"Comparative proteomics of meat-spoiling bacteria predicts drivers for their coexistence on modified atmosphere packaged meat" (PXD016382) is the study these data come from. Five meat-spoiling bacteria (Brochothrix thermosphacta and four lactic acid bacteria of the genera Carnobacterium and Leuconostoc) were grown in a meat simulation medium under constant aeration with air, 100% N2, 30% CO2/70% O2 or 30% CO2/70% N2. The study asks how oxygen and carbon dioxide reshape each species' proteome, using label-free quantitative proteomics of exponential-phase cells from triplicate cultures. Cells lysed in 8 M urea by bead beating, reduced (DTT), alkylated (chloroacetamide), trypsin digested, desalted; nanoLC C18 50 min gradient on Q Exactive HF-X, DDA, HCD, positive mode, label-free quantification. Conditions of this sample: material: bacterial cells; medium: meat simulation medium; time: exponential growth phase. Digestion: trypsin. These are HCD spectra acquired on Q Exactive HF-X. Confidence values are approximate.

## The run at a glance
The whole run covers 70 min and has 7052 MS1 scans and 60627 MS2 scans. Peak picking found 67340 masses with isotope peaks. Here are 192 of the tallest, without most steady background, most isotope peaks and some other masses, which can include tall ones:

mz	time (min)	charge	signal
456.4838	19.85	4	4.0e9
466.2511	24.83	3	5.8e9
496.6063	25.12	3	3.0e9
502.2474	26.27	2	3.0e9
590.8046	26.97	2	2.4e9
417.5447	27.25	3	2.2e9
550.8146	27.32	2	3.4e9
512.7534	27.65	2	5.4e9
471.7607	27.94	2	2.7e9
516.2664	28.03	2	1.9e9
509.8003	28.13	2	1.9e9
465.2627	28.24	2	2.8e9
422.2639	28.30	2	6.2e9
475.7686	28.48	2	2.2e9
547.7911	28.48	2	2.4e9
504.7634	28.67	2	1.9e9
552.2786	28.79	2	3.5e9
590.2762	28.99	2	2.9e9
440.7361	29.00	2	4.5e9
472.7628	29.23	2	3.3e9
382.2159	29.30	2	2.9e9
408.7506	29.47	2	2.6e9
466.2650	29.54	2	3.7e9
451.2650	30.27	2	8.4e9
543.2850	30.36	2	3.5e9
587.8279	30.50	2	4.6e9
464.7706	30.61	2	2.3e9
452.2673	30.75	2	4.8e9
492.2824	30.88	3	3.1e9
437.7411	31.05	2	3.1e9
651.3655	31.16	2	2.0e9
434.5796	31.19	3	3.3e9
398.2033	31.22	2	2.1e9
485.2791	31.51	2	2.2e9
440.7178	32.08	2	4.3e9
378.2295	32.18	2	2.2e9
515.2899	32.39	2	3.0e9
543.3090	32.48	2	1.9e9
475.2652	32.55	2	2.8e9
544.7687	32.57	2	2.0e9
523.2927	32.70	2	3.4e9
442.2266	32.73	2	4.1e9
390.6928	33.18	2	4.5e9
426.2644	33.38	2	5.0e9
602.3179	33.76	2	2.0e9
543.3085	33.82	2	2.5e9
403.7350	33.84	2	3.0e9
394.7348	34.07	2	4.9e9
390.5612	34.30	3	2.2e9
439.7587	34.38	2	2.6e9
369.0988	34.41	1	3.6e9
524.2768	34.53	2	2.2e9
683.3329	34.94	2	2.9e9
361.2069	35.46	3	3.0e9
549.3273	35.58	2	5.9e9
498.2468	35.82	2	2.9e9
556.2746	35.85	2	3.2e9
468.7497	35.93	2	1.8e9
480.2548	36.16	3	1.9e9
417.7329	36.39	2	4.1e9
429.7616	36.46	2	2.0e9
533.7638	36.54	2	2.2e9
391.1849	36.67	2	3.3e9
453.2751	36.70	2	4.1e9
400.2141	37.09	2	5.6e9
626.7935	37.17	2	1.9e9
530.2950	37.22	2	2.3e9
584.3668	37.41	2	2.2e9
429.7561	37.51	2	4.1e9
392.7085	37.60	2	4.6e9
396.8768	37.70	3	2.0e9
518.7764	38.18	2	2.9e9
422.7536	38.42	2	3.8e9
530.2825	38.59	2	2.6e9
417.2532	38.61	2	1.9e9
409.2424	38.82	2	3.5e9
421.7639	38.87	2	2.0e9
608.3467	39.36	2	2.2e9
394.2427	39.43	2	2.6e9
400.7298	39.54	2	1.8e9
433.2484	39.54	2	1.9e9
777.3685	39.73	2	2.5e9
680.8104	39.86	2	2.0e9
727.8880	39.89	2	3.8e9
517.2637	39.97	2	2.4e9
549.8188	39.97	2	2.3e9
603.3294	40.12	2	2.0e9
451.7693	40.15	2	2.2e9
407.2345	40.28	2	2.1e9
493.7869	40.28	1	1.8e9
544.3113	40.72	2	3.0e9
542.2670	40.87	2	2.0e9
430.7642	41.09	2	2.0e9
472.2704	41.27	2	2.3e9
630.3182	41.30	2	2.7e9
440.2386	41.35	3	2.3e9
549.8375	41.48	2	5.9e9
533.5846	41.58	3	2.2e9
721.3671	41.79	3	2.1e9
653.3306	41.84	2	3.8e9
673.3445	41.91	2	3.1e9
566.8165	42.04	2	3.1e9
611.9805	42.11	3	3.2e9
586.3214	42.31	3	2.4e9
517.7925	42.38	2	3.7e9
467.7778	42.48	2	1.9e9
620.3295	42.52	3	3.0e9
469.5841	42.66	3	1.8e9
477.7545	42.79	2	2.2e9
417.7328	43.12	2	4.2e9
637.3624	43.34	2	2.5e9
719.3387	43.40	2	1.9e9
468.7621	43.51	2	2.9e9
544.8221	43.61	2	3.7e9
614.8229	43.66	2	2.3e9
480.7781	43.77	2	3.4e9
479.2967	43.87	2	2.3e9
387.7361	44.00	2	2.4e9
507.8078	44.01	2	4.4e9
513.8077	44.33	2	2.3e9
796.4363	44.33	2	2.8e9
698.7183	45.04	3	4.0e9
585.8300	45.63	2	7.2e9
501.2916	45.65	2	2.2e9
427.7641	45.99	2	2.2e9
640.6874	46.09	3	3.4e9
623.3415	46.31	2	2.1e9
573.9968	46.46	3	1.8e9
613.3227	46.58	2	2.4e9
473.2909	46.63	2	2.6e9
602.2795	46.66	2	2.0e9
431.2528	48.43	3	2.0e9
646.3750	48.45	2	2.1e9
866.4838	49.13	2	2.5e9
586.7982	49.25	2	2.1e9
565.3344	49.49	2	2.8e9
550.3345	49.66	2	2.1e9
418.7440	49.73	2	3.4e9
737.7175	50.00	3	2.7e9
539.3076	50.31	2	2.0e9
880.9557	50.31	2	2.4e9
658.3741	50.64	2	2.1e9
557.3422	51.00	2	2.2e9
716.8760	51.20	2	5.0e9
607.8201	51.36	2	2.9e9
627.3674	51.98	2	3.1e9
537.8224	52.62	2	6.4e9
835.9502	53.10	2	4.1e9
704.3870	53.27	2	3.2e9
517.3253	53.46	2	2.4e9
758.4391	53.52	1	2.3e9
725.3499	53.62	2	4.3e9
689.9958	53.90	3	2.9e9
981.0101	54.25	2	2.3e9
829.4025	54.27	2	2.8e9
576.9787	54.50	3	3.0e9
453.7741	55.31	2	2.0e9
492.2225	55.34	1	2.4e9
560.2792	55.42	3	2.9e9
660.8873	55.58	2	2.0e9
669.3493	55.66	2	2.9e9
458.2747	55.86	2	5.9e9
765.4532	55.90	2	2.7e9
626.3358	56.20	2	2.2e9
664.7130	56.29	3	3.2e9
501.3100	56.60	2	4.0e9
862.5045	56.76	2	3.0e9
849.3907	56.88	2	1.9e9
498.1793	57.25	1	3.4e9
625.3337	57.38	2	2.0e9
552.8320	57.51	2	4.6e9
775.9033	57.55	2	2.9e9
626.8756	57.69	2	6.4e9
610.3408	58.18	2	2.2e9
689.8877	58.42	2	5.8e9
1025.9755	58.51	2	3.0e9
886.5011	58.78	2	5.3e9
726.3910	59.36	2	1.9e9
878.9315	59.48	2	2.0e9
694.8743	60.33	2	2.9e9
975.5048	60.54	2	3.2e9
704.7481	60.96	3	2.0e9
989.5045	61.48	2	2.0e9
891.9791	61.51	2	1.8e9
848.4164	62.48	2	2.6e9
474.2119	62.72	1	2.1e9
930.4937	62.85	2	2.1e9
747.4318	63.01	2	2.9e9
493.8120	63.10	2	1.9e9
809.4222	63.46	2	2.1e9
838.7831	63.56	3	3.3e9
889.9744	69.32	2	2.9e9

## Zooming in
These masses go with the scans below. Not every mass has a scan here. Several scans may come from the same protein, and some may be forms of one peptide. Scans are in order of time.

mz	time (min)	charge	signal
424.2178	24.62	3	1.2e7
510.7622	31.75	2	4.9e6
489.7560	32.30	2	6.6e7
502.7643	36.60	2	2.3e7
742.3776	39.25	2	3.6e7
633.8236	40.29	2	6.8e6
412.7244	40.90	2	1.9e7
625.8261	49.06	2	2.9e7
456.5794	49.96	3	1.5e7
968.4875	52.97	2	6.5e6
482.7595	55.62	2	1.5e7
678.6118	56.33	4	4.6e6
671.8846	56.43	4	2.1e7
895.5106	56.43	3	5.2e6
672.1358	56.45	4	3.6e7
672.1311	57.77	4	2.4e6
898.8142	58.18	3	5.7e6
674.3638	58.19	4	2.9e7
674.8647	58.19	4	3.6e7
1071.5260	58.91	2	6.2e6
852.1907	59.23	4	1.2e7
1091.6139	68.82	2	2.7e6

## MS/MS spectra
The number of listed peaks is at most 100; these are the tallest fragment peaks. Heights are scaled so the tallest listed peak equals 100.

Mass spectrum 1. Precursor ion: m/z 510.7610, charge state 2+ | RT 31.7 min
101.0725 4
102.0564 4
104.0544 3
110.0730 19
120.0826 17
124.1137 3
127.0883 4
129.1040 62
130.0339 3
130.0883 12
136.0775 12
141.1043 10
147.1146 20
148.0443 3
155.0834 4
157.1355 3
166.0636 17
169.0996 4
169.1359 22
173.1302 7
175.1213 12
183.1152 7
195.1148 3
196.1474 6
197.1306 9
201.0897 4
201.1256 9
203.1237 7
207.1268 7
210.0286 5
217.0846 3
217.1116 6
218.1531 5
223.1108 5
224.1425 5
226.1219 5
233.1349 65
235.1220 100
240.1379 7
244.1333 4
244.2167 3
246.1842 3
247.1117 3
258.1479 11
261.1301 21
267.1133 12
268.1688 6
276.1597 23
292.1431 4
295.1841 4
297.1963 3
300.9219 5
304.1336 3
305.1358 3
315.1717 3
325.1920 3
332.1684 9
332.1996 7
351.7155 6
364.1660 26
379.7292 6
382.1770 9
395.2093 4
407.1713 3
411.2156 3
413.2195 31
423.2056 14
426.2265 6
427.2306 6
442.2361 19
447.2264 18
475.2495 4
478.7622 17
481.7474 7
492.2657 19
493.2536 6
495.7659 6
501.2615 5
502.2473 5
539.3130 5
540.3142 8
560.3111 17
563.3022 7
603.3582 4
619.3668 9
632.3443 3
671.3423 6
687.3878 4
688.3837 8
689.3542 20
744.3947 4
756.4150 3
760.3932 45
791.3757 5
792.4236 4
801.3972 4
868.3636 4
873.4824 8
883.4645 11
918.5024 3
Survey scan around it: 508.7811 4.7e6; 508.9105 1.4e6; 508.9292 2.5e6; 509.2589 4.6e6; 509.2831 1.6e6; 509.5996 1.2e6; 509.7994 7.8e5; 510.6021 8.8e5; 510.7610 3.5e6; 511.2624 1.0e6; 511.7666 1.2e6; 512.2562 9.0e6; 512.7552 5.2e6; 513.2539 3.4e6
Proposed peptide: M[+15.9949]LAEIDNAK, confident
Protein: 3-dehydroquinate dehydratase (KII88_07785, A0AB35G0G2)
Peak identities:
ion	m/z
immonium E	102.0564
immonium M	104.0544
y1-H2O	129.1040
y1-NH3	130.0883
y1	147.1146
b2-CH4SO	197.1306
y2-NH3	201.1256
y2	218.1531
a2	233.1349
b2	261.1301
b3-CH4SO	268.1688
y3-NH3	315.1717
b3	332.1684
y3	332.1996
y4	447.2264
prec-CH4SO^2+	478.7622
prec-NH3^2+	502.2473
y5	560.3111
y6-H2O	671.3423
y6	689.3542
y7	760.3932
y8	873.4824

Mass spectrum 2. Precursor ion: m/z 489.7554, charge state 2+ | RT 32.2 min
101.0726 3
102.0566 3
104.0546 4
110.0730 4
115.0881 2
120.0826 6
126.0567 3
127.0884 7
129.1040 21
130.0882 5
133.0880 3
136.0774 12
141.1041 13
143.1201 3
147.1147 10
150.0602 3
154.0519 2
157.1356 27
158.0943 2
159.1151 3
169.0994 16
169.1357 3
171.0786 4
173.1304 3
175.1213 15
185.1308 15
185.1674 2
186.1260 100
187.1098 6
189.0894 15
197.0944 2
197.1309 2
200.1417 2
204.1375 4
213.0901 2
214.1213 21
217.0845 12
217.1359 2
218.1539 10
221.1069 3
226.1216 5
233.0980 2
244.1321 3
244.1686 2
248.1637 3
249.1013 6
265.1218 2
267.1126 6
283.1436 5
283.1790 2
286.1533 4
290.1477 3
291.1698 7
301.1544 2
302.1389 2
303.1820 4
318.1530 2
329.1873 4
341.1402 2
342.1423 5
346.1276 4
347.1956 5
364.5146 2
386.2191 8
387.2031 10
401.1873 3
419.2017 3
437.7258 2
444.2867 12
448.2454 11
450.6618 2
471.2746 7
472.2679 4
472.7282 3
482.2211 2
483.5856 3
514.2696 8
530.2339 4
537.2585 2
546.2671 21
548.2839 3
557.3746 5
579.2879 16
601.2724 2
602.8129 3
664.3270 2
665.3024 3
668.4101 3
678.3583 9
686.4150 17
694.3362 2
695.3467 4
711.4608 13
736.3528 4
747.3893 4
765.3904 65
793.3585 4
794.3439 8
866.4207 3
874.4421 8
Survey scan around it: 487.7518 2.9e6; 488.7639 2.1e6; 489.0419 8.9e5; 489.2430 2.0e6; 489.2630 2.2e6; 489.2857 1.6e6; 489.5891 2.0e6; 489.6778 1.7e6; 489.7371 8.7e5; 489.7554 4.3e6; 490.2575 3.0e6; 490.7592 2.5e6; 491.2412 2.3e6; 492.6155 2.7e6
Proposed peptide: NVSVMTEAK, confident
Protein: 3-dehydroquinate dehydratase (KII88_07785, A0AB35G0G2)
Peak identities:
ion	m/z
immonium E	102.0566
immonium M	104.0546
y1-H2O	129.1040
y1-NH3	130.0882
y1	147.1147
a2	186.1260
b2-NH3	197.0944
y2-H2O	200.1417
b2	214.1213
y2	218.1539
b3-H2O	283.1436
y5^2+	290.1477
b3	301.1544
int TEA	302.1389
int SVM	318.1530
y3-H2O	329.1873
y3	347.1956
int SVMT	419.2017
y4	448.2454
y5	579.2879
y6	678.3583
y7	765.3904

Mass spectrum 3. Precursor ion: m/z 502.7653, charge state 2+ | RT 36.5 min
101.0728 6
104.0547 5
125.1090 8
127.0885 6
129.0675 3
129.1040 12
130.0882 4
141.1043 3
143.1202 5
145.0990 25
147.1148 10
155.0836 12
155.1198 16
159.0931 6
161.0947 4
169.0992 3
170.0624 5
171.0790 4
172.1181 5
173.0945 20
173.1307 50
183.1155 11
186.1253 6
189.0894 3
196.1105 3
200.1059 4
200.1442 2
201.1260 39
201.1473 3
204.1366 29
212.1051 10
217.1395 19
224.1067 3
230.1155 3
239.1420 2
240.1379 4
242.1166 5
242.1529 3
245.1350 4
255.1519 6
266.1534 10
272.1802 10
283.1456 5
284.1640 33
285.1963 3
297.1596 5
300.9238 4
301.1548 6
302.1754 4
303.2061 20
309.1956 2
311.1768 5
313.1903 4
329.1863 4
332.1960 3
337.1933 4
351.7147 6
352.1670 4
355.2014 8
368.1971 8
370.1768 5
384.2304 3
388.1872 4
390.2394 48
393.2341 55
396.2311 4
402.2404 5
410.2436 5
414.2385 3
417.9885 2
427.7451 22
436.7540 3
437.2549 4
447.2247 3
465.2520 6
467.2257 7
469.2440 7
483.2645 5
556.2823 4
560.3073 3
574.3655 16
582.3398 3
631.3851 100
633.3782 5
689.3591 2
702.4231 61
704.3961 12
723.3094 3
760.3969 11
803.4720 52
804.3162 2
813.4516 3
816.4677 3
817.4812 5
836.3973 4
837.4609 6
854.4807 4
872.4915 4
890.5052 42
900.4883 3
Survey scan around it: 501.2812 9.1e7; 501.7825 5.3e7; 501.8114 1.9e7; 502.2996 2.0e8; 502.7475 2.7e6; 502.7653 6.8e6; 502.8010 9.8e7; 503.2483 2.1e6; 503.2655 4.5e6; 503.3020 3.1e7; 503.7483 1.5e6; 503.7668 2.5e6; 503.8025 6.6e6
Relative to scan 1, this peptide measures about 15.99 Da lighter. Shared peaks include scan 1's y1, y3, y4, y5, y6 and y7. Moved by the same mass: that scan's b2 to 245.1350.
Proposed peptide: MLAEIDNAK, probable
Protein: 3-dehydroquinate dehydratase (KII88_07785, A0AB35G0G2)
Peak identities:
ion	m/z
immonium M	104.0547
y1-H2O	129.1040
y1-NH3	130.0882
y1	147.1148
y2-NH3	201.1260
a2	217.1395
b2	245.1350
y3	332.1960
y4	447.2247
y5	560.3073
y6	689.3591
y7	760.3969
Likely co-fragmented peptide: LSTAGAISVGK (2+), giving y2 204.1366, b3 302.1754, y3 303.2061, y4 390.2394, y6 574.3655, y7 631.3851, y8 702.4231, y9 803.4720, y10 890.5052

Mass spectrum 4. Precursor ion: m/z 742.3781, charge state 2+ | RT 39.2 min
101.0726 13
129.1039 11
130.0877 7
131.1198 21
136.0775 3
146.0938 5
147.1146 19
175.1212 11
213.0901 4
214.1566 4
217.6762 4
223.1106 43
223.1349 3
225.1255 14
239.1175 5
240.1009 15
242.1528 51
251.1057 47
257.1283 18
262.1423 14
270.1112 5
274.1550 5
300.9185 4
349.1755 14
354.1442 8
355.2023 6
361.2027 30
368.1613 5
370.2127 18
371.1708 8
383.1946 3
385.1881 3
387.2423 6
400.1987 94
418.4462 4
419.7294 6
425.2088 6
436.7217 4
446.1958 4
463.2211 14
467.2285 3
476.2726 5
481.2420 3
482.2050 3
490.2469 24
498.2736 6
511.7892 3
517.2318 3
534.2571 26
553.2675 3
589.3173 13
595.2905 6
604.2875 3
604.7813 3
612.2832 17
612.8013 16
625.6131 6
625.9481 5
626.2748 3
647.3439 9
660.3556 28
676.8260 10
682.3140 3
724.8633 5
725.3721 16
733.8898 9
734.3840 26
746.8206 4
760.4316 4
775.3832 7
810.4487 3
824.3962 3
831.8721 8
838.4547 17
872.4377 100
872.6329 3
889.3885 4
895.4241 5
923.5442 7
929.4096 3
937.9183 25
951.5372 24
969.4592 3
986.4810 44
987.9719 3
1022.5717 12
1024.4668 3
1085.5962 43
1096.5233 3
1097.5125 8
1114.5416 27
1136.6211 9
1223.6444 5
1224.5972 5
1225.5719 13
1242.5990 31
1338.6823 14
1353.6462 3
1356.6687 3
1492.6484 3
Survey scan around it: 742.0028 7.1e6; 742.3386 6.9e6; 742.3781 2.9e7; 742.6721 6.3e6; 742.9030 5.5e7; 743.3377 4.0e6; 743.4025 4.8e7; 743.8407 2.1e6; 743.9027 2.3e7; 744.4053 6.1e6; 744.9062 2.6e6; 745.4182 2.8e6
Proposed peptide: LQQQNPDAVEWR, confident
Protein: 3-dehydroquinate dehydratase (KII88_07785, A0AB35G0G2)
Peak identities:
ion	m/z
immonium Q	101.0726
y1	175.1212
a2	214.1566
b2-NH3	225.1255
b2	242.1528
y2	361.2027
b3	370.2127
int QQN	371.1708
int PDAV	383.1946
int QQQ	385.1881
y7^2+	436.7217
b4-NH3	481.2420
y3	490.2469
b4	498.2736
y4	589.3173
b5-NH3	595.2905
y10-H2O^2+	612.8013
y5	660.3556
y11-H2O^2+	676.8260
y6	775.3832
b7	824.3962
y7	872.4377
y8-NH3	969.4592
y8	986.4810
y9-H2O	1096.5233
y9-NH3	1097.5125
y9	1114.5416
y10-H2O	1224.5972
y10-NH3	1225.5719
y10	1242.5990
y11-NH3	1353.6462

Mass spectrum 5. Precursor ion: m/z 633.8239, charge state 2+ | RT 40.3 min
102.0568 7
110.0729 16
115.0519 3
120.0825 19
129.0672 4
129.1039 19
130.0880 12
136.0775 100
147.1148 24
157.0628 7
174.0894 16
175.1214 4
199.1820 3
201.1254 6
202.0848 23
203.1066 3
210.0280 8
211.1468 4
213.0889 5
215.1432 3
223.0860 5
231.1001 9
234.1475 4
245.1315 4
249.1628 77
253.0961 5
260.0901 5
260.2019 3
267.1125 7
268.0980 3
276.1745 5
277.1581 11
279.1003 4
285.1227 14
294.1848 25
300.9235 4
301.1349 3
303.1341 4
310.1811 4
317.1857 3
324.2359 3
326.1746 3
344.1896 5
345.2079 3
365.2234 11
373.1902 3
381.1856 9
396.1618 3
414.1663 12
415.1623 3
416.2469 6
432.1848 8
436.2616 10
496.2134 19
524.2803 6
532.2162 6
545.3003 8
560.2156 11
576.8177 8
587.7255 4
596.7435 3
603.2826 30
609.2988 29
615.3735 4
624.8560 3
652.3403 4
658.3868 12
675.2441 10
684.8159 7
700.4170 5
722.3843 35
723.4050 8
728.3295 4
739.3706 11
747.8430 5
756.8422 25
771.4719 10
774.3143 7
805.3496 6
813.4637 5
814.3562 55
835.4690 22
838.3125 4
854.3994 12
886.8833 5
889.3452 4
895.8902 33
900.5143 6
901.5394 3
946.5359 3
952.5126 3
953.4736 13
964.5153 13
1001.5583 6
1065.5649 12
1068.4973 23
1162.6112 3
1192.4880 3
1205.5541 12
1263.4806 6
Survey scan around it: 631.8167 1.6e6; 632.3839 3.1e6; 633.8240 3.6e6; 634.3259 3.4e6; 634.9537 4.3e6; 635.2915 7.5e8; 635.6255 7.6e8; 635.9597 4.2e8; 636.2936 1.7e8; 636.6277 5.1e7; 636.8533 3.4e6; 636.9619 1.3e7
Proposed peptide: NSTEIILDM[+15.9949]SK, confident
Protein: 3-dehydroquinate dehydratase (KII88_07785, A0AB35G0G2)
Peak identities:
ion	m/z
immonium E	102.0568
y1-H2O	129.1039
y1-NH3	130.0880
y1	147.1148
a2	174.0894
b2	202.0848
y2	234.1475
b3-H2O	285.1227
b3	303.1341
y3-CH4SO	317.1857
y3	381.1856
b4-H2O	414.1663
y4	496.2134
y9-H2O^2+	524.2803
y5-CH4SO	545.3003
y5	609.2988
y6-CH4SO	658.3868
y6	722.3843
y7-CH4SO	771.4719
y7	835.4690
y8-CH4SO	900.5143
y8	964.5153
y9-CH4SO	1001.5583
y9	1065.5649

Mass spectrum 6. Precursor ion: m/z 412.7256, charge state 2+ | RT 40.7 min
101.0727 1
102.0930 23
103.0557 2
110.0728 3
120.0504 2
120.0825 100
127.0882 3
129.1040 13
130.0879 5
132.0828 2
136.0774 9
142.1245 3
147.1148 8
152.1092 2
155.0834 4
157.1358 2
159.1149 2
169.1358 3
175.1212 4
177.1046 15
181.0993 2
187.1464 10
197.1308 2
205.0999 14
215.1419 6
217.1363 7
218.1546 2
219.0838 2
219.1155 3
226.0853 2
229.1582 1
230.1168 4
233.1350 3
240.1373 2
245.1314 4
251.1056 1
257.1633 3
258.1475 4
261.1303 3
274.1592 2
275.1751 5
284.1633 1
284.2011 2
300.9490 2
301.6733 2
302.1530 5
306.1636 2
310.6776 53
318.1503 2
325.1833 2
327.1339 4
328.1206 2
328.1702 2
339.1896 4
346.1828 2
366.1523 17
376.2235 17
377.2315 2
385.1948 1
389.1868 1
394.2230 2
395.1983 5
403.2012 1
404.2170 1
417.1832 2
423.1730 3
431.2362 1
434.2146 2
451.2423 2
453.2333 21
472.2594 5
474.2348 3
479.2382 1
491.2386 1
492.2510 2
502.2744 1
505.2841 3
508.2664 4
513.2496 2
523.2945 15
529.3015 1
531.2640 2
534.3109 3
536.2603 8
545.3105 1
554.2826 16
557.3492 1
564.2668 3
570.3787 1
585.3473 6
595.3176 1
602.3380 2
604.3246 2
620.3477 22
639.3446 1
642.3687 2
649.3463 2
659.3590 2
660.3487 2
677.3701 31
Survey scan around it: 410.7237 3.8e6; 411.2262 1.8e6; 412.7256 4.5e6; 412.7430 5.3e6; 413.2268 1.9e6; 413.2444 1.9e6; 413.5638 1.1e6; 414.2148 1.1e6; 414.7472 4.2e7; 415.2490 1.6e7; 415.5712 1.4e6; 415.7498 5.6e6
Proposed peptide: FGPFTQK, confident
Protein: 3-dehydroquinate dehydratase (KII88_07785, A0AB35G0G2)
Peak identities:
ion	m/z
immonium Q	101.0727
immonium F	120.0825
int GP-CO	127.0882
y1-H2O	129.1040
y1-NH3	130.0879
y1	147.1148
int GP	155.0834
a2	177.1046
b2	205.0999
int PF-CO	217.1363
int TQ	230.1168
int PF	245.1314
y2-H2O	257.1633
y2-NH3	258.1475
a3	274.1592
y2	275.1751
y5-H2O^2+	301.6733
b3	302.1530
y5^2+	310.6776
int PFT-H2O	328.1702
y6^2+	339.1896
int PFT	346.1828
y3	376.2235
int GPFT	403.2012
y4-H2O	505.2841
y4	523.2945
y5-H2O	602.3380
y5	620.3477
y6-H2O	659.3590
y6-NH3	660.3487
y6	677.3701

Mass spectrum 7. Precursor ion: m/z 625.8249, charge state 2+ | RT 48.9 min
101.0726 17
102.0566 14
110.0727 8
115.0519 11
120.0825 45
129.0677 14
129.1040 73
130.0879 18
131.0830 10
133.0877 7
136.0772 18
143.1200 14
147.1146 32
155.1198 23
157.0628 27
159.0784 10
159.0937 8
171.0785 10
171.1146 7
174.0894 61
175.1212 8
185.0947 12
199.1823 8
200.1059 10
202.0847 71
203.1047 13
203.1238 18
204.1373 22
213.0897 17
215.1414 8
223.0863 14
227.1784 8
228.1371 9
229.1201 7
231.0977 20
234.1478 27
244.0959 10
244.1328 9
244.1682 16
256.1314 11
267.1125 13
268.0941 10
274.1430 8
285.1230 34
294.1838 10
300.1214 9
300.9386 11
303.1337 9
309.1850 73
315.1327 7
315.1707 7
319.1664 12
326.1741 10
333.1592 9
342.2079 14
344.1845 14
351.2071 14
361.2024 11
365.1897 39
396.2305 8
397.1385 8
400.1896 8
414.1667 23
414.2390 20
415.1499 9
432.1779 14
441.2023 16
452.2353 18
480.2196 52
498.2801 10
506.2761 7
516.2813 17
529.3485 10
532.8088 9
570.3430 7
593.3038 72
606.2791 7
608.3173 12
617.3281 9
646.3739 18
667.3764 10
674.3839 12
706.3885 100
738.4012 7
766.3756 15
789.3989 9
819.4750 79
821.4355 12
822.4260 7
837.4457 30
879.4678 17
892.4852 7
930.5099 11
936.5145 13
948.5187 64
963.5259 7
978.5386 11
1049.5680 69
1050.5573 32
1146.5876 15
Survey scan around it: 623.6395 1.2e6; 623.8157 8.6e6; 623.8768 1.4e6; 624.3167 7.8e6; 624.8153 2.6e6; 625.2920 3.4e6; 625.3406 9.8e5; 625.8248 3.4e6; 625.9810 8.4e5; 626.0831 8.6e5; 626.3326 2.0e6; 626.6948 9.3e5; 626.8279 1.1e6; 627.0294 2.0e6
Relative to scan 5, this peptide measures about 16.00 Da lighter. Recurring here: that scan's b2, b3, y1 and y2. Moved by the same mass: scan 5's y3 to 365.1897, y4 to 480.2196, y5 to 593.3038, y6 to 706.3885, y7 to 819.4750.
Proposed peptide: NSTEIILDMSK, confident
Protein: 3-dehydroquinate dehydratase (KII88_07785, A0AB35G0G2)
Peak identities:
ion	m/z
immonium E	102.0566
y1-H2O	129.1040
y1-NH3	130.0879
y1	147.1146
a2	174.0894
int II-CO	199.1823
b2	202.0847
int II	227.1784
int LD	229.1201
y2	234.1478
b3-H2O	285.1230
b3	303.1337
int TEI-H2O	326.1741
int ILD	342.2079
int TEI	344.1845
y3	365.1897
b4-H2O	414.1667
b4-NH3	415.1499
b4	432.1779
y4	480.2196
y9-H2O^2+	516.2813
y5	593.3038
y6	706.3885
y7	819.4750
y8-H2O	930.5099
y8	948.5187
y9	1049.5680

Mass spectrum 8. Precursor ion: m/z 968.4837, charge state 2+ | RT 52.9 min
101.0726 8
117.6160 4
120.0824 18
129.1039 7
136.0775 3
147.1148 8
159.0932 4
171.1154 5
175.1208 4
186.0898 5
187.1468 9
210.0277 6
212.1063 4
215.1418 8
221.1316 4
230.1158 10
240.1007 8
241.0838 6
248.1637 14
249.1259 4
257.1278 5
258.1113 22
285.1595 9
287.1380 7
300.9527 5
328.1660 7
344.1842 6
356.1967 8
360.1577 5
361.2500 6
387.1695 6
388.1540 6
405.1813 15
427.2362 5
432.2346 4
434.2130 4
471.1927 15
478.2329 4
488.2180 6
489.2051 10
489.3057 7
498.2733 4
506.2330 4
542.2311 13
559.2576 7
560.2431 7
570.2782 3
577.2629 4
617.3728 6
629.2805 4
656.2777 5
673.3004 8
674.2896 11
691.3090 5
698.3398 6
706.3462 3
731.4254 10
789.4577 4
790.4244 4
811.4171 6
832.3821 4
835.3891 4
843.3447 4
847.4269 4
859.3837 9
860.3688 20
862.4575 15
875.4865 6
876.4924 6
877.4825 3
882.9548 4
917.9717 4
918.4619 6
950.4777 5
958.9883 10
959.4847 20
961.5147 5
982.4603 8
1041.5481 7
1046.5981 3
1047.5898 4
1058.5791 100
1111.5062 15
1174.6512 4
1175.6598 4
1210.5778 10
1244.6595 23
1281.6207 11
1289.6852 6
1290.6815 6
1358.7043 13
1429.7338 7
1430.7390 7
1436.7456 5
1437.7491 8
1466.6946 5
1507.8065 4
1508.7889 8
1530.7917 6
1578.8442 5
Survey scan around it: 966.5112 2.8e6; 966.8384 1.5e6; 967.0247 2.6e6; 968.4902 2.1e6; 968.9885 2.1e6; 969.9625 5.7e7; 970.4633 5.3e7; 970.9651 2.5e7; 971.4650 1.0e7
Proposed peptide: QEFTANWPVMNQQITK isolated at M+1, confident
Protein: 3-dehydroquinate dehydratase (KII88_07785, A0AB35G0G2)
Peak identities:
ion	m/z
a1	101.0726
immonium F	120.0824
y1-H2O	129.1039
y1	147.1148
immonium W	159.0932
int AN	186.0898
int IT-CO	187.1468
int IT	215.1418
int FT-CO	221.1316
a2	230.1158
b2-H2O	240.1007
b2-NH3	241.0838
y2	248.1637
int FT	249.1259
int QQ	257.1278
b2	258.1113
int TAN	287.1380
y3	361.2500
b3-H2O	387.1695
b3-NH3	388.1540
b3	405.1813
a4	478.2329
b4-H2O	488.2180
b4-NH3	489.2051
y4	489.3057
b4	506.2330
b5-H2O	559.2576
b5-NH3	560.2431
int PVMNQ	570.2782
b5	577.2629
y5	617.3728
b6-H2O	673.3004
b6-NH3	674.2896
b6	691.3090
int PVMNQQ	698.3398
y6	731.4254
b7-H2O	859.3837
b7-NH3	860.3688
y7	862.4575
prec-H2O^2+	958.9883
prec-NH3^2+	959.4847
y8	961.5147
y9-NH3	1041.5481
y9	1058.5791
y10	1244.6595
y11	1358.7043
y12	1429.7338
y12 iso1	1430.7390
y13	1530.7917

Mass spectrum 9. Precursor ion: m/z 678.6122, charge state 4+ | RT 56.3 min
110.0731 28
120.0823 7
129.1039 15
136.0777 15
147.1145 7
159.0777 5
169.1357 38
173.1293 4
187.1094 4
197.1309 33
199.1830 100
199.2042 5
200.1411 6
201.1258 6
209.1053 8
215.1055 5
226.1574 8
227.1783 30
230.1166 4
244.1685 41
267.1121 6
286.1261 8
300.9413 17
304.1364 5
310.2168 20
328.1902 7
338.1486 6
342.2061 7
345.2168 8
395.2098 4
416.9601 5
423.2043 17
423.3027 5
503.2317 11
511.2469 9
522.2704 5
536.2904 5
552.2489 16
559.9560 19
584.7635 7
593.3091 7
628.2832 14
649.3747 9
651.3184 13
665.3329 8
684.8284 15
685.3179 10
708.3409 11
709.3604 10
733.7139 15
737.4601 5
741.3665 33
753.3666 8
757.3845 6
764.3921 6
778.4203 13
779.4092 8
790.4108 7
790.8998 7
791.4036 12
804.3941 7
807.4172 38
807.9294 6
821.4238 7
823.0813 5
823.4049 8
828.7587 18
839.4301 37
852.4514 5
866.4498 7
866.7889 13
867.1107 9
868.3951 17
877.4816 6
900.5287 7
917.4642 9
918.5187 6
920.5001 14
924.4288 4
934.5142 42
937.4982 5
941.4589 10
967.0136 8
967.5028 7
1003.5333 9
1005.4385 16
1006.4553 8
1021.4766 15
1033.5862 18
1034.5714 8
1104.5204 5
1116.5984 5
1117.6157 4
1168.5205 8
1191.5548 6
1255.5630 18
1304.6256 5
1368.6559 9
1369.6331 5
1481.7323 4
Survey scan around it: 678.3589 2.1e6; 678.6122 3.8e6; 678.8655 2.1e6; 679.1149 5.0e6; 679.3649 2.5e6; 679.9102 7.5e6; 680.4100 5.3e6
Proposed peptide: IIDVAHEVGVPVILSYHDFNM[+15.9949]TPK isolated at M+1, confident
Protein: 3-dehydroquinate dehydratase (KII88_07785, A0AB35G0G2)
Peak identities:
ion	m/z
immonium H	110.0731
immonium F	120.0823
y1-H2O	129.1039
immonium Y	136.0777
y1	147.1145
int VP-CO	169.1357
int LS-CO	173.1293
int DV-CO	187.1094
int VP	197.1309
a2	199.1830
int LS	201.1258
int AH	209.1053
int DV	215.1055
y2-H2O	226.1574
b2	227.1783
y2	244.1685
int HE	267.1121
int PVI	310.2168
y3-NH3	328.1902
int AHE	338.1486
b3	342.2061
y3	345.2168
int DVAH	423.2043
int PVIL	423.3027
y8^2+	503.2317
y14^3+	559.9560
y9^2+	584.7635
y10^2+	628.2832
b6	649.3747
y11^2+	684.8284
y19^3+	733.7139
y12^2+	741.3665
y6	753.3666
y20^3+	757.3845
b7	778.4203
y21^3+	790.4108
y13^2+	790.8998
y13^2+ iso1	791.4036
y7-CH4SO	804.3941
b22^3+	823.0813
y22^3+	828.7587
y14^2+	839.4301
y23^3+	866.4498
y23^3+ iso1	866.7889
y7	868.3951
b8	877.4816
y16^2+	917.4642
b9	934.5142
y8-CH4SO	941.4589
y17^2+	967.0136
b10	1033.5862
y9-CH4SO	1104.5204
y9	1168.5205
y10-CH4SO	1191.5548
y10	1255.5630
y11	1368.6559
y12	1481.7323

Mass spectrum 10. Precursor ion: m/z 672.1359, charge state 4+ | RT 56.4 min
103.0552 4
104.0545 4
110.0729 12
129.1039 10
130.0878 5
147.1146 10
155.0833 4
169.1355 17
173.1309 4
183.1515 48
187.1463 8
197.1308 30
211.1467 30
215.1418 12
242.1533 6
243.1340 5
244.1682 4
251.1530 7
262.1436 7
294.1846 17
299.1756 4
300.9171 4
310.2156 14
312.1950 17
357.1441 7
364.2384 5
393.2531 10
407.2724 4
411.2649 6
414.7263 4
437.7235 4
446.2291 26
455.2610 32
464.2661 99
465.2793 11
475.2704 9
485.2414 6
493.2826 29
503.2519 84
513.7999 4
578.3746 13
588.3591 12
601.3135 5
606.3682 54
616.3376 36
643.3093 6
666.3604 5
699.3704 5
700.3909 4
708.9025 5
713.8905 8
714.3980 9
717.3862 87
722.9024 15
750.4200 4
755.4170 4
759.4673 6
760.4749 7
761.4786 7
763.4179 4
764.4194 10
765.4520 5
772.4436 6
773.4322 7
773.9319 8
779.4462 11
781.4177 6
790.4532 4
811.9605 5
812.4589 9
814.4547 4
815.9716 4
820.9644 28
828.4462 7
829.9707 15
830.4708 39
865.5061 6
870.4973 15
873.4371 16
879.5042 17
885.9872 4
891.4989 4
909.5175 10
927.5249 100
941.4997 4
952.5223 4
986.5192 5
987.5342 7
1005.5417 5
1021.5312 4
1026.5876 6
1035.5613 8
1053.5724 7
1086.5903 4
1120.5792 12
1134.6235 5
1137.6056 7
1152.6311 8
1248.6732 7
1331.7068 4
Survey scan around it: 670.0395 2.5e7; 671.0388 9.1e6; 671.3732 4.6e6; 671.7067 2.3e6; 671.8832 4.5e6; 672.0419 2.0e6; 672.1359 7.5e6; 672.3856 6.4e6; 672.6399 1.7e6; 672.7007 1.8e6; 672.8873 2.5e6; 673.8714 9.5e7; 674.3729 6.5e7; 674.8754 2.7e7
Proposed peptide: ELLHLPSTNDKPVITVPLTLGPSDK isolated at M+1, confident
Protein: 3-dehydroquinate dehydratase (KII88_07785, A0AB35G0G2)
Peak identities:
ion	m/z
immonium H	110.0729
y1-H2O	129.1039
y1-NH3	130.0878
y1	147.1146
int GP	155.0833
int PV-CO	169.1355
int LP-CO	183.1515
int PV	197.1308
int LP	211.1467
a2	215.1418
b2	243.1340
int LH	251.1530
y2	262.1436
int PLT-H2O	294.1846
int PVI	310.2156
int PLT	312.1950
int GPSD	357.1441
int LLH	364.2384
int PVIT	411.2649
y4	446.2291
y9-H2O^2+	455.2610
y9^2+	464.2661
b4-H2O	475.2704
y5-H2O	485.2414
b4	493.2826
y5	503.2519
y10^2+	513.7999
a5	578.3746
b5-H2O	588.3591
b5	606.3682
y6	616.3376
int PSTNDK	643.3093
y7-H2O	699.3704
b13-H2O^2+	713.8905
b13-H2O^2+ iso1	714.3980
y7	717.3862
b13^2+	722.9024
b7-H2O	772.4436
b14^2+	779.4462
b7	790.4532
y8-H2O	812.4589
b15-H2O^2+	820.9644
b15^2+	829.9707
y8	830.4708
b16-H2O^2+	870.4973
b16^2+	879.5042
b8	891.4989
y9-H2O	909.5175
y9	927.5249
b9-H2O	987.5342
b9	1005.5417
y10	1026.5876
b10	1120.5792
b11	1248.6732

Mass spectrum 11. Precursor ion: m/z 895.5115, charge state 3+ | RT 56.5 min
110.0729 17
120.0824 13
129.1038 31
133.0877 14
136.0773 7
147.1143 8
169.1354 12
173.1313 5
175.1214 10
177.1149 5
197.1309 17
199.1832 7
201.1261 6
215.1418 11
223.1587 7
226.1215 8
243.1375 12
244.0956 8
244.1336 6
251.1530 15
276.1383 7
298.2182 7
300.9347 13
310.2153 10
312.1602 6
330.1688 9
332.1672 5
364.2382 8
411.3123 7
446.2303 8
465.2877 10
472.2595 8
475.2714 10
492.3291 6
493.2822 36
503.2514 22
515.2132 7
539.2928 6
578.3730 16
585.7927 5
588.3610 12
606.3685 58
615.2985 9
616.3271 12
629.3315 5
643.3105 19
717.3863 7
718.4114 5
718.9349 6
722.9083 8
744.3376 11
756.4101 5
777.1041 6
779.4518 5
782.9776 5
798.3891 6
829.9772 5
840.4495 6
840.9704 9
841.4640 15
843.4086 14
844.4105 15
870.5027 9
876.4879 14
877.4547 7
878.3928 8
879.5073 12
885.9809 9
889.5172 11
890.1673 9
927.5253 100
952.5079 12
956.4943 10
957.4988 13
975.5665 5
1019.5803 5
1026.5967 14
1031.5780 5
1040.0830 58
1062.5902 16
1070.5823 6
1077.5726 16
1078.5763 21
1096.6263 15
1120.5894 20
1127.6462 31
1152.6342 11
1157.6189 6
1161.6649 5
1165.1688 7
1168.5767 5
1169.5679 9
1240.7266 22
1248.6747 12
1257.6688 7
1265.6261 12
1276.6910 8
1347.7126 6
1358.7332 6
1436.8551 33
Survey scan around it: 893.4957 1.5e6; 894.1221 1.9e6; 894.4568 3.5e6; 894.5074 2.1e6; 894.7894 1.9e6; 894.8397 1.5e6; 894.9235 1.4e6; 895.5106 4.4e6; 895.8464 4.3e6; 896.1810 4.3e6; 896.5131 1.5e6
Proposed peptide: ELLHLPSTNDKPVITVPLTLGPSDK, confident
Protein: 3-dehydroquinate dehydratase (KII88_07785, A0AB35G0G2)
Peak identities:
ion	m/z
immonium H	110.0729
y1-H2O	129.1038
y1	147.1143
int PV-CO	169.1354
int TV-CO	173.1313
int PV	197.1309
int TV	201.1261
a2	215.1418
int LH-CO	223.1587
b2	243.1375
y2-H2O	244.1336
int LH	251.1530
int PVI	310.2153
int LLH	364.2382
y4	446.2303
a4	465.2877
b4-H2O	475.2714
b4	493.2822
y5	503.2514
int PSTND	515.2132
a5	578.3730
b5-H2O	588.3610
b5	606.3685
int PSTNDK	643.3105
y7	717.3863
y14^2+	718.9349
b13^2+	722.9083
y22^3+	777.1041
b14^2+	779.4518
y15^2+	782.9776
b15^2+	829.9772
b16-H2O^2+	870.5027
b16^2+	879.5073
y9	927.5253
b18-H2O^2+	975.5665
y10	1026.5967
y20-NH3^2+	1031.5780
y20^2+	1040.0830
y21^2+	1096.6263
y11	1127.6462
y12	1240.7266
b11	1248.6747
y14	1436.8551

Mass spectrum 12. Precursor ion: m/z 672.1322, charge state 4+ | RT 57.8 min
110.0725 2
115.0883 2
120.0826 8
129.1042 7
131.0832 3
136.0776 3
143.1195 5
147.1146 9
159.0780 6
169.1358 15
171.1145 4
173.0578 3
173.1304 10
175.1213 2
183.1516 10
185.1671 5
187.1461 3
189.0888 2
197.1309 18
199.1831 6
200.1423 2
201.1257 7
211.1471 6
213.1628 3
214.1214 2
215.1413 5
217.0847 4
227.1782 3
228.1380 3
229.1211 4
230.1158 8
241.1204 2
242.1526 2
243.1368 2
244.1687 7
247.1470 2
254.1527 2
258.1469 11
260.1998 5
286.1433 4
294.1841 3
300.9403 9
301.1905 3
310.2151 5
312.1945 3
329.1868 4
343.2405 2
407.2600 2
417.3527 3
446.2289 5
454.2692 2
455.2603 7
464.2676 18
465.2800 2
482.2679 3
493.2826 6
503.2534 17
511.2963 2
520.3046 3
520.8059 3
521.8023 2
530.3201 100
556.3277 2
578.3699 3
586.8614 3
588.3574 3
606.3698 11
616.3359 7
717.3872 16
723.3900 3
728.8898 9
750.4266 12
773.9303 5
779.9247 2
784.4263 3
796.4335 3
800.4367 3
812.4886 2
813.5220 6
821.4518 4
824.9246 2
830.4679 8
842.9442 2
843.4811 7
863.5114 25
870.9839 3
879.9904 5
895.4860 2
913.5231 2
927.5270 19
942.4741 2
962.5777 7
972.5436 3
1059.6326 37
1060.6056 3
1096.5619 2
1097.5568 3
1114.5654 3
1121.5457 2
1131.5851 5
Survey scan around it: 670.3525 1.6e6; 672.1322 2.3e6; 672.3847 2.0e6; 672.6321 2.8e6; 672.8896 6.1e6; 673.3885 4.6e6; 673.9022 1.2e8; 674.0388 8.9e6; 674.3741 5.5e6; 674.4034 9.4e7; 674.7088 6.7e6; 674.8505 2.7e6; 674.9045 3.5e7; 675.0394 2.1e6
Against scan 11, the neutral mass is about 0.99 Da heavier. Shared peaks include scan 11's b2, b4, b5, y1, y4, y5, y7 and y9. Shifted by that mass, divided by the ion's charge: scan 11's b13^2+ to 723.3900, b16^2+ to 879.9904.
Proposed peptide: ELLHLPSTN[+0.9840]DKPVITVPLTLGPSDK, probable
Protein: 3-dehydroquinate dehydratase (KII88_07785, A0AB35G0G2)
Peak identities:
ion	m/z
immonium H	110.0725
y1-H2O	129.1042
y1	147.1146
a2	215.1413
b2	243.1368
b4^2+	247.1470
int PST	286.1433
int PLT-H2O	294.1841
int PVI	310.2151
int PLT	312.1945
y4	446.2289
y9-H2O^2+	455.2603
y9^2+	464.2676
b4	493.2826
y5	503.2534
a5	578.3699
b5-H2O	588.3574
b5	606.3698
y6	616.3359
y7	717.3872
b13^2+	723.3900
b14^2+	779.9247
b15-H2O^2+	821.4518
y8	830.4679
b16-H2O^2+	870.9839
b16^2+	879.9904
y9	927.5270
b10	1121.5457

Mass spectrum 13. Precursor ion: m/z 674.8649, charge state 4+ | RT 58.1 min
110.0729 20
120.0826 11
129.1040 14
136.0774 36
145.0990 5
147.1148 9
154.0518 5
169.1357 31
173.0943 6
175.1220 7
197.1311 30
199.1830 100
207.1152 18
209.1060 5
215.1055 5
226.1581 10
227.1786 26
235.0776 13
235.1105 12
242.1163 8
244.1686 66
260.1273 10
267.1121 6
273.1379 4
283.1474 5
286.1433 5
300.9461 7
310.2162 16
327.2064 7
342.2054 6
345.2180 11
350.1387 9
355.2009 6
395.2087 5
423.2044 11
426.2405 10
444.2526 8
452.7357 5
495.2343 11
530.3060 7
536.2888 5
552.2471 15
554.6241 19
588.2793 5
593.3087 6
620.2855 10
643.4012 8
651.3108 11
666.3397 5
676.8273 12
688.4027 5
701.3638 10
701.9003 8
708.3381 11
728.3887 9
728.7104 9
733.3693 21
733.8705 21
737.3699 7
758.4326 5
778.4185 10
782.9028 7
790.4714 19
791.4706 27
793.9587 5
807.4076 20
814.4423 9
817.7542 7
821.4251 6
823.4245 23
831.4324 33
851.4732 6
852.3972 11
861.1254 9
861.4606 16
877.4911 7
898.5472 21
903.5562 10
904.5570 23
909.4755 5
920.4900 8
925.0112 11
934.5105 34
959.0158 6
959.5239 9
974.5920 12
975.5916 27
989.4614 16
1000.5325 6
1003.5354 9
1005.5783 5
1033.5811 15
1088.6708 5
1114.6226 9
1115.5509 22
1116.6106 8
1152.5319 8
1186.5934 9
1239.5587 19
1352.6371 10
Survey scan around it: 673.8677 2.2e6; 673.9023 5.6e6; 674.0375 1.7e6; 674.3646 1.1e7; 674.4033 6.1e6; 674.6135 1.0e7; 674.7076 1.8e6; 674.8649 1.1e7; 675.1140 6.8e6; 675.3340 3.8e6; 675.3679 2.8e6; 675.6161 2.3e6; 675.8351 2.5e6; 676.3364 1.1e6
Proposed peptide: IIDVAHEVGVPVILSYHDFNMTPK isolated at M+2, confident
Protein: 3-dehydroquinate dehydratase (KII88_07785, A0AB35G0G2)
Peak identities:
ion	m/z
immonium H	110.0729
immonium F	120.0826
y1-H2O	129.1040
immonium Y	136.0774
y1	147.1148
int VP-CO	169.1357
int VP	197.1311
a2	199.1830
int AH	209.1060
int DV	215.1055
y2-H2O	226.1581
b2	227.1786
y2	244.1686
int HE	267.1121
int DVA	286.1433
int PVI	310.2162
y3-H2O	327.2064
b3	342.2054
y3	345.2180
int DVAH	423.2044
y8^2+	495.2343
y14^3+	554.6241
y10^2+	620.2855
y11^2+	676.8273
y12^2+	733.3693
y12^2+ iso1	733.8705
y6	737.3699
b7	778.4185
y13^2+	782.9028
b22^3+	817.7542
y22^3+	823.4245
y14^2+	831.4324
y7	852.3972
y23^3+	861.1254
y23^3+ iso1	861.4606
b8	877.4911
y16^2+	909.4755
b9	934.5105
y17^2+	959.0158
y17^2+ iso1	959.5239
y8	989.4614
a10	1005.5783
b10	1033.5811
y9	1152.5319
y10	1239.5587
y11	1352.6371

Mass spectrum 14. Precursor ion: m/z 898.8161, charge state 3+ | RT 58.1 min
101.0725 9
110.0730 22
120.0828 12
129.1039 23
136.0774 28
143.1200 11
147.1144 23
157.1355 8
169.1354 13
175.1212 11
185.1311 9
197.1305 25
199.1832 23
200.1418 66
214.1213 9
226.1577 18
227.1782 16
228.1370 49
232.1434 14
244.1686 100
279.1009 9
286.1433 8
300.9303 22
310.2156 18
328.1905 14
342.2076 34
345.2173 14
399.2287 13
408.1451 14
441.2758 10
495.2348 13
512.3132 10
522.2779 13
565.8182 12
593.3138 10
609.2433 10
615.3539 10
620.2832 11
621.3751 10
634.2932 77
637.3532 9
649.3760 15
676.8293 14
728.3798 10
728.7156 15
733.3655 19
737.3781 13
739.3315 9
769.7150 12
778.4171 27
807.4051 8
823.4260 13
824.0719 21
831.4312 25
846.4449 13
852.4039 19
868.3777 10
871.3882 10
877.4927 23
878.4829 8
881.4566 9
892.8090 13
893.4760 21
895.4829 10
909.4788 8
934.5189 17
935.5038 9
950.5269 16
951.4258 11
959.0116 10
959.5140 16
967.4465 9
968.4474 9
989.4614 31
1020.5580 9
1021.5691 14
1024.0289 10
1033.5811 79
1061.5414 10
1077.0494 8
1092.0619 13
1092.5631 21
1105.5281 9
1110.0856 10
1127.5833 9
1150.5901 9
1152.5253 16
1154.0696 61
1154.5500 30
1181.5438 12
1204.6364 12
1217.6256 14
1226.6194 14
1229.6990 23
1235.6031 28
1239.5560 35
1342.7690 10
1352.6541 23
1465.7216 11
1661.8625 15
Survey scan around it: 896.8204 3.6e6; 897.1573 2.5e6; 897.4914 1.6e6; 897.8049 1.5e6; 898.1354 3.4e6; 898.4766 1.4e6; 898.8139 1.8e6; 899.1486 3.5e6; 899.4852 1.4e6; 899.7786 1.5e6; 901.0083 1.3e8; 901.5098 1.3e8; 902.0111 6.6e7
Proposed peptide: IIDVAHEVGVPVILSYHDFNMTPK, confident
Protein: 3-dehydroquinate dehydratase (KII88_07785, A0AB35G0G2)
Peak identities:
ion	m/z
immonium H	110.0730
immonium F	120.0828
y1-H2O	129.1039
immonium Y	136.0774
y1	147.1144
int VP-CO	169.1354
int VP	197.1305
a2	199.1832
y2-H2O	226.1577
b2	227.1782
y2	244.1686
int DVA	286.1433
int PVI	310.2156
y3-NH3	328.1905
b3	342.2076
y3	345.2173
int IDVA	399.2287
b4	441.2758
y8^2+	495.2348
b5	512.3132
b11^2+	565.8182
b12^2+	615.3539
y10^2+	620.2832
a6	621.3751
b6	649.3760
y11^2+	676.8293
y12^2+	733.3655
y6	737.3781
b7	778.4171
y22^3+	823.4260
y14^2+	831.4312
y7	852.4039
b8	877.4927
prec-H2O^3+	892.8090
y16^2+	909.4788
b9	934.5189
y17^2+	959.0116
y17^2+ iso1	959.5140
y8	989.4614
b10	1033.5811
y19^2+	1092.0619
y19^2+ iso1	1092.5631
b20^2+	1110.0856
y20^2+	1127.5833
y9	1152.5253
b22-NH3^2+	1217.6256
b12	1229.6990
y10	1239.5560
y11	1352.6541
y12	1465.7216
y14	1661.8625

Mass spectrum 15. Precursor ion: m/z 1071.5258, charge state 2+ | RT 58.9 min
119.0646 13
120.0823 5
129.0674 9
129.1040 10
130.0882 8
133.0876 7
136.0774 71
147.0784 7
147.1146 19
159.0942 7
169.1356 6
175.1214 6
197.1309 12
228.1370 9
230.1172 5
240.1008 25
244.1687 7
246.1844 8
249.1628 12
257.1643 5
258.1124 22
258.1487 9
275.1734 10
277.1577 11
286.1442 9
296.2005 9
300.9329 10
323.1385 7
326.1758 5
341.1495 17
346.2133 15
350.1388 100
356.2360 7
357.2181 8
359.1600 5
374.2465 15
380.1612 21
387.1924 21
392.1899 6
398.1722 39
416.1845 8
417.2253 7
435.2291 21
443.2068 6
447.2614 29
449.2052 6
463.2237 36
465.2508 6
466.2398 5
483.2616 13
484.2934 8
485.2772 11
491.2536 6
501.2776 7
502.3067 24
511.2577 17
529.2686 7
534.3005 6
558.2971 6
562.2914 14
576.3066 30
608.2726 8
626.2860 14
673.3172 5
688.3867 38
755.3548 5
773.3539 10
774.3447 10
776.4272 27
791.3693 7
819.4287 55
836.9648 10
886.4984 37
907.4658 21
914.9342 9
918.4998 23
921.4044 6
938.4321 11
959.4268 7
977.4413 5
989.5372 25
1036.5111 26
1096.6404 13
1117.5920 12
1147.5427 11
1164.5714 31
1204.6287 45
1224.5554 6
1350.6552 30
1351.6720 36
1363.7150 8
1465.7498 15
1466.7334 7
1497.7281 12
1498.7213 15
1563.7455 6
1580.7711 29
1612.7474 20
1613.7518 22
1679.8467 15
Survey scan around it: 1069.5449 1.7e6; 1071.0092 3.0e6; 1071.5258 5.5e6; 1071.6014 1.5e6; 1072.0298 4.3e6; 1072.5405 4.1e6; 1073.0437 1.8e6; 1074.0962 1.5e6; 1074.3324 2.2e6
Proposed peptide: ADYIVDNFSQAVMWQQVK, probable
Protein: 3-dehydroquinate dehydratase (KII88_07785, A0AB35G0G2)
Peak identities:
ion	m/z
immonium F	120.0823
y1-H2O	129.1040
y1-NH3	130.0882
immonium Y	136.0774
y1	147.1146
immonium W	159.0942
int QV	228.1370
y2	246.1844
int YI-CO	249.1628
int YI	277.1577
b3	350.1388
y3-H2O	356.2360
y3-NH3	357.2181
y3	374.2465
int DYI	392.1899
a4	435.2291
int WQQ	443.2068
b4	463.2237
y4-H2O	484.2934
y4-NH3	485.2772
int DYIV	491.2536
y4	502.3067
a5	534.3005
b5	562.2914
y5	688.3867
b7-H2O	773.3539
b7-NH3	774.3447
b7	791.3693
y6	819.4287
y7	918.4998
b8-NH3	921.4044
b8	938.4321
y8	989.5372
y9	1117.5920
y10	1204.6287
b11	1224.5554
y12	1465.7498
y13-NH3	1563.7455
y13	1580.7711
y14	1679.8467

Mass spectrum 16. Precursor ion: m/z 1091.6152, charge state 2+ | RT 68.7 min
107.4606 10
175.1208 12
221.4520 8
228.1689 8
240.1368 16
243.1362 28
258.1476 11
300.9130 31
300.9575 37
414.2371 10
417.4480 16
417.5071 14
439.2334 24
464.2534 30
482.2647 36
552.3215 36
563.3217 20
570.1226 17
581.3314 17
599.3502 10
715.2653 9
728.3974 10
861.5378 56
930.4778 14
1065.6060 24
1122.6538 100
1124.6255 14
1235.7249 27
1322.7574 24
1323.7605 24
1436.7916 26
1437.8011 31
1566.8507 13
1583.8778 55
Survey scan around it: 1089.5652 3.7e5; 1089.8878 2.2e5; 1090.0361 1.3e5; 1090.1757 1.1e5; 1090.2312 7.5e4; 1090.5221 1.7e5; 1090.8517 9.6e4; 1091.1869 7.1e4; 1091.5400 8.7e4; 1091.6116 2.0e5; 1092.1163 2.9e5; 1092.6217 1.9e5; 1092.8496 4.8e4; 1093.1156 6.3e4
Proposed peptide: ELVGTVFNSIGGFPVILTYR, probable
Protein: 3-dehydroquinate dehydratase (KII88_07785, A0AB35G0G2)
Peak identities:
ion	m/z
y1	175.1208
int VGT-H2O	240.1368
b2	243.1362
int VGT	258.1476
y3	439.2334
b5-H2O	482.2647
y4	552.3215
b6-H2O	581.3314
b6	599.3502
b7-H2O	728.3974
y7	861.5378
b9-NH3	930.4778
y9	1065.6060
y10	1122.6538
y11	1235.7249
y12	1322.7574
y12 iso1	1323.7605
y13	1436.7916
y13 iso1	1437.8011
y14-NH3	1566.8507
y14	1583.8778

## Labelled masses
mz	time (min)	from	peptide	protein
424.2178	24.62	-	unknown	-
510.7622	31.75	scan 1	M[+15.9949]LAEIDNAK	3-dehydroquinate dehydratase (A0AB35G0G2)
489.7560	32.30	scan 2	NVSVMTEAK	3-dehydroquinate dehydratase (A0AB35G0G2)
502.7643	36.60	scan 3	MLAEIDNAK	3-dehydroquinate dehydratase (A0AB35G0G2)
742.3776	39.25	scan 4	LQQQNPDAVEWR	3-dehydroquinate dehydratase (A0AB35G0G2)
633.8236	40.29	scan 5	NSTEIILDM[+15.9949]SK	3-dehydroquinate dehydratase (A0AB35G0G2)
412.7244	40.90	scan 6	FGPFTQK	3-dehydroquinate dehydratase (A0AB35G0G2)
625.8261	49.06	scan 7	NSTEIILDMSK	3-dehydroquinate dehydratase (A0AB35G0G2)
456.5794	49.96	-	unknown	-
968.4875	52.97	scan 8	QEFTANWPVMNQQITK isolated at M+1	3-dehydroquinate dehydratase (A0AB35G0G2)
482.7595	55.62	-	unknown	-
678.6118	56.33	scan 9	IIDVAHEVGVPVILSYHDFNM[+15.9949]TPK isolated at M+1	3-dehydroquinate dehydratase (A0AB35G0G2)
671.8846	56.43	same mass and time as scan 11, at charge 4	ELLHLPSTNDKPVITVPLTLGPSDK	3-dehydroquinate dehydratase (A0AB35G0G2)
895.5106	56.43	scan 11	ELLHLPSTNDKPVITVPLTLGPSDK	3-dehydroquinate dehydratase (A0AB35G0G2)
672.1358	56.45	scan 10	ELLHLPSTNDKPVITVPLTLGPSDK isolated at M+1	3-dehydroquinate dehydratase (A0AB35G0G2)
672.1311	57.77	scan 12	ELLHLPSTN[+0.9840]DKPVITVPLTLGPSDK	3-dehydroquinate dehydratase (A0AB35G0G2)
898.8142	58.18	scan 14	IIDVAHEVGVPVILSYHDFNMTPK	3-dehydroquinate dehydratase (A0AB35G0G2)
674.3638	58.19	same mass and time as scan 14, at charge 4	IIDVAHEVGVPVILSYHDFNMTPK	3-dehydroquinate dehydratase (A0AB35G0G2)
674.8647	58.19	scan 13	IIDVAHEVGVPVILSYHDFNMTPK isolated at M+2	3-dehydroquinate dehydratase (A0AB35G0G2)
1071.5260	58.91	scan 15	ADYIVDNFSQAVMWQQVK	3-dehydroquinate dehydratase (A0AB35G0G2)
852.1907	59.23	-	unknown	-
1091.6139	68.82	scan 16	ELVGTVFNSIGGFPVILTYR	3-dehydroquinate dehydratase (A0AB35G0G2)

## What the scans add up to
- Scans 1, 2, 3, 4, 5, 6, 7, 8, 9, 10, 11, 12, 13, 14, 15 and 16: 10 peptides of 3-dehydroquinate dehydratase (KII88_07785, A0AB35G0G2). These scans cover residues 5-66, 77-130 and 176-210 of its 289 residues.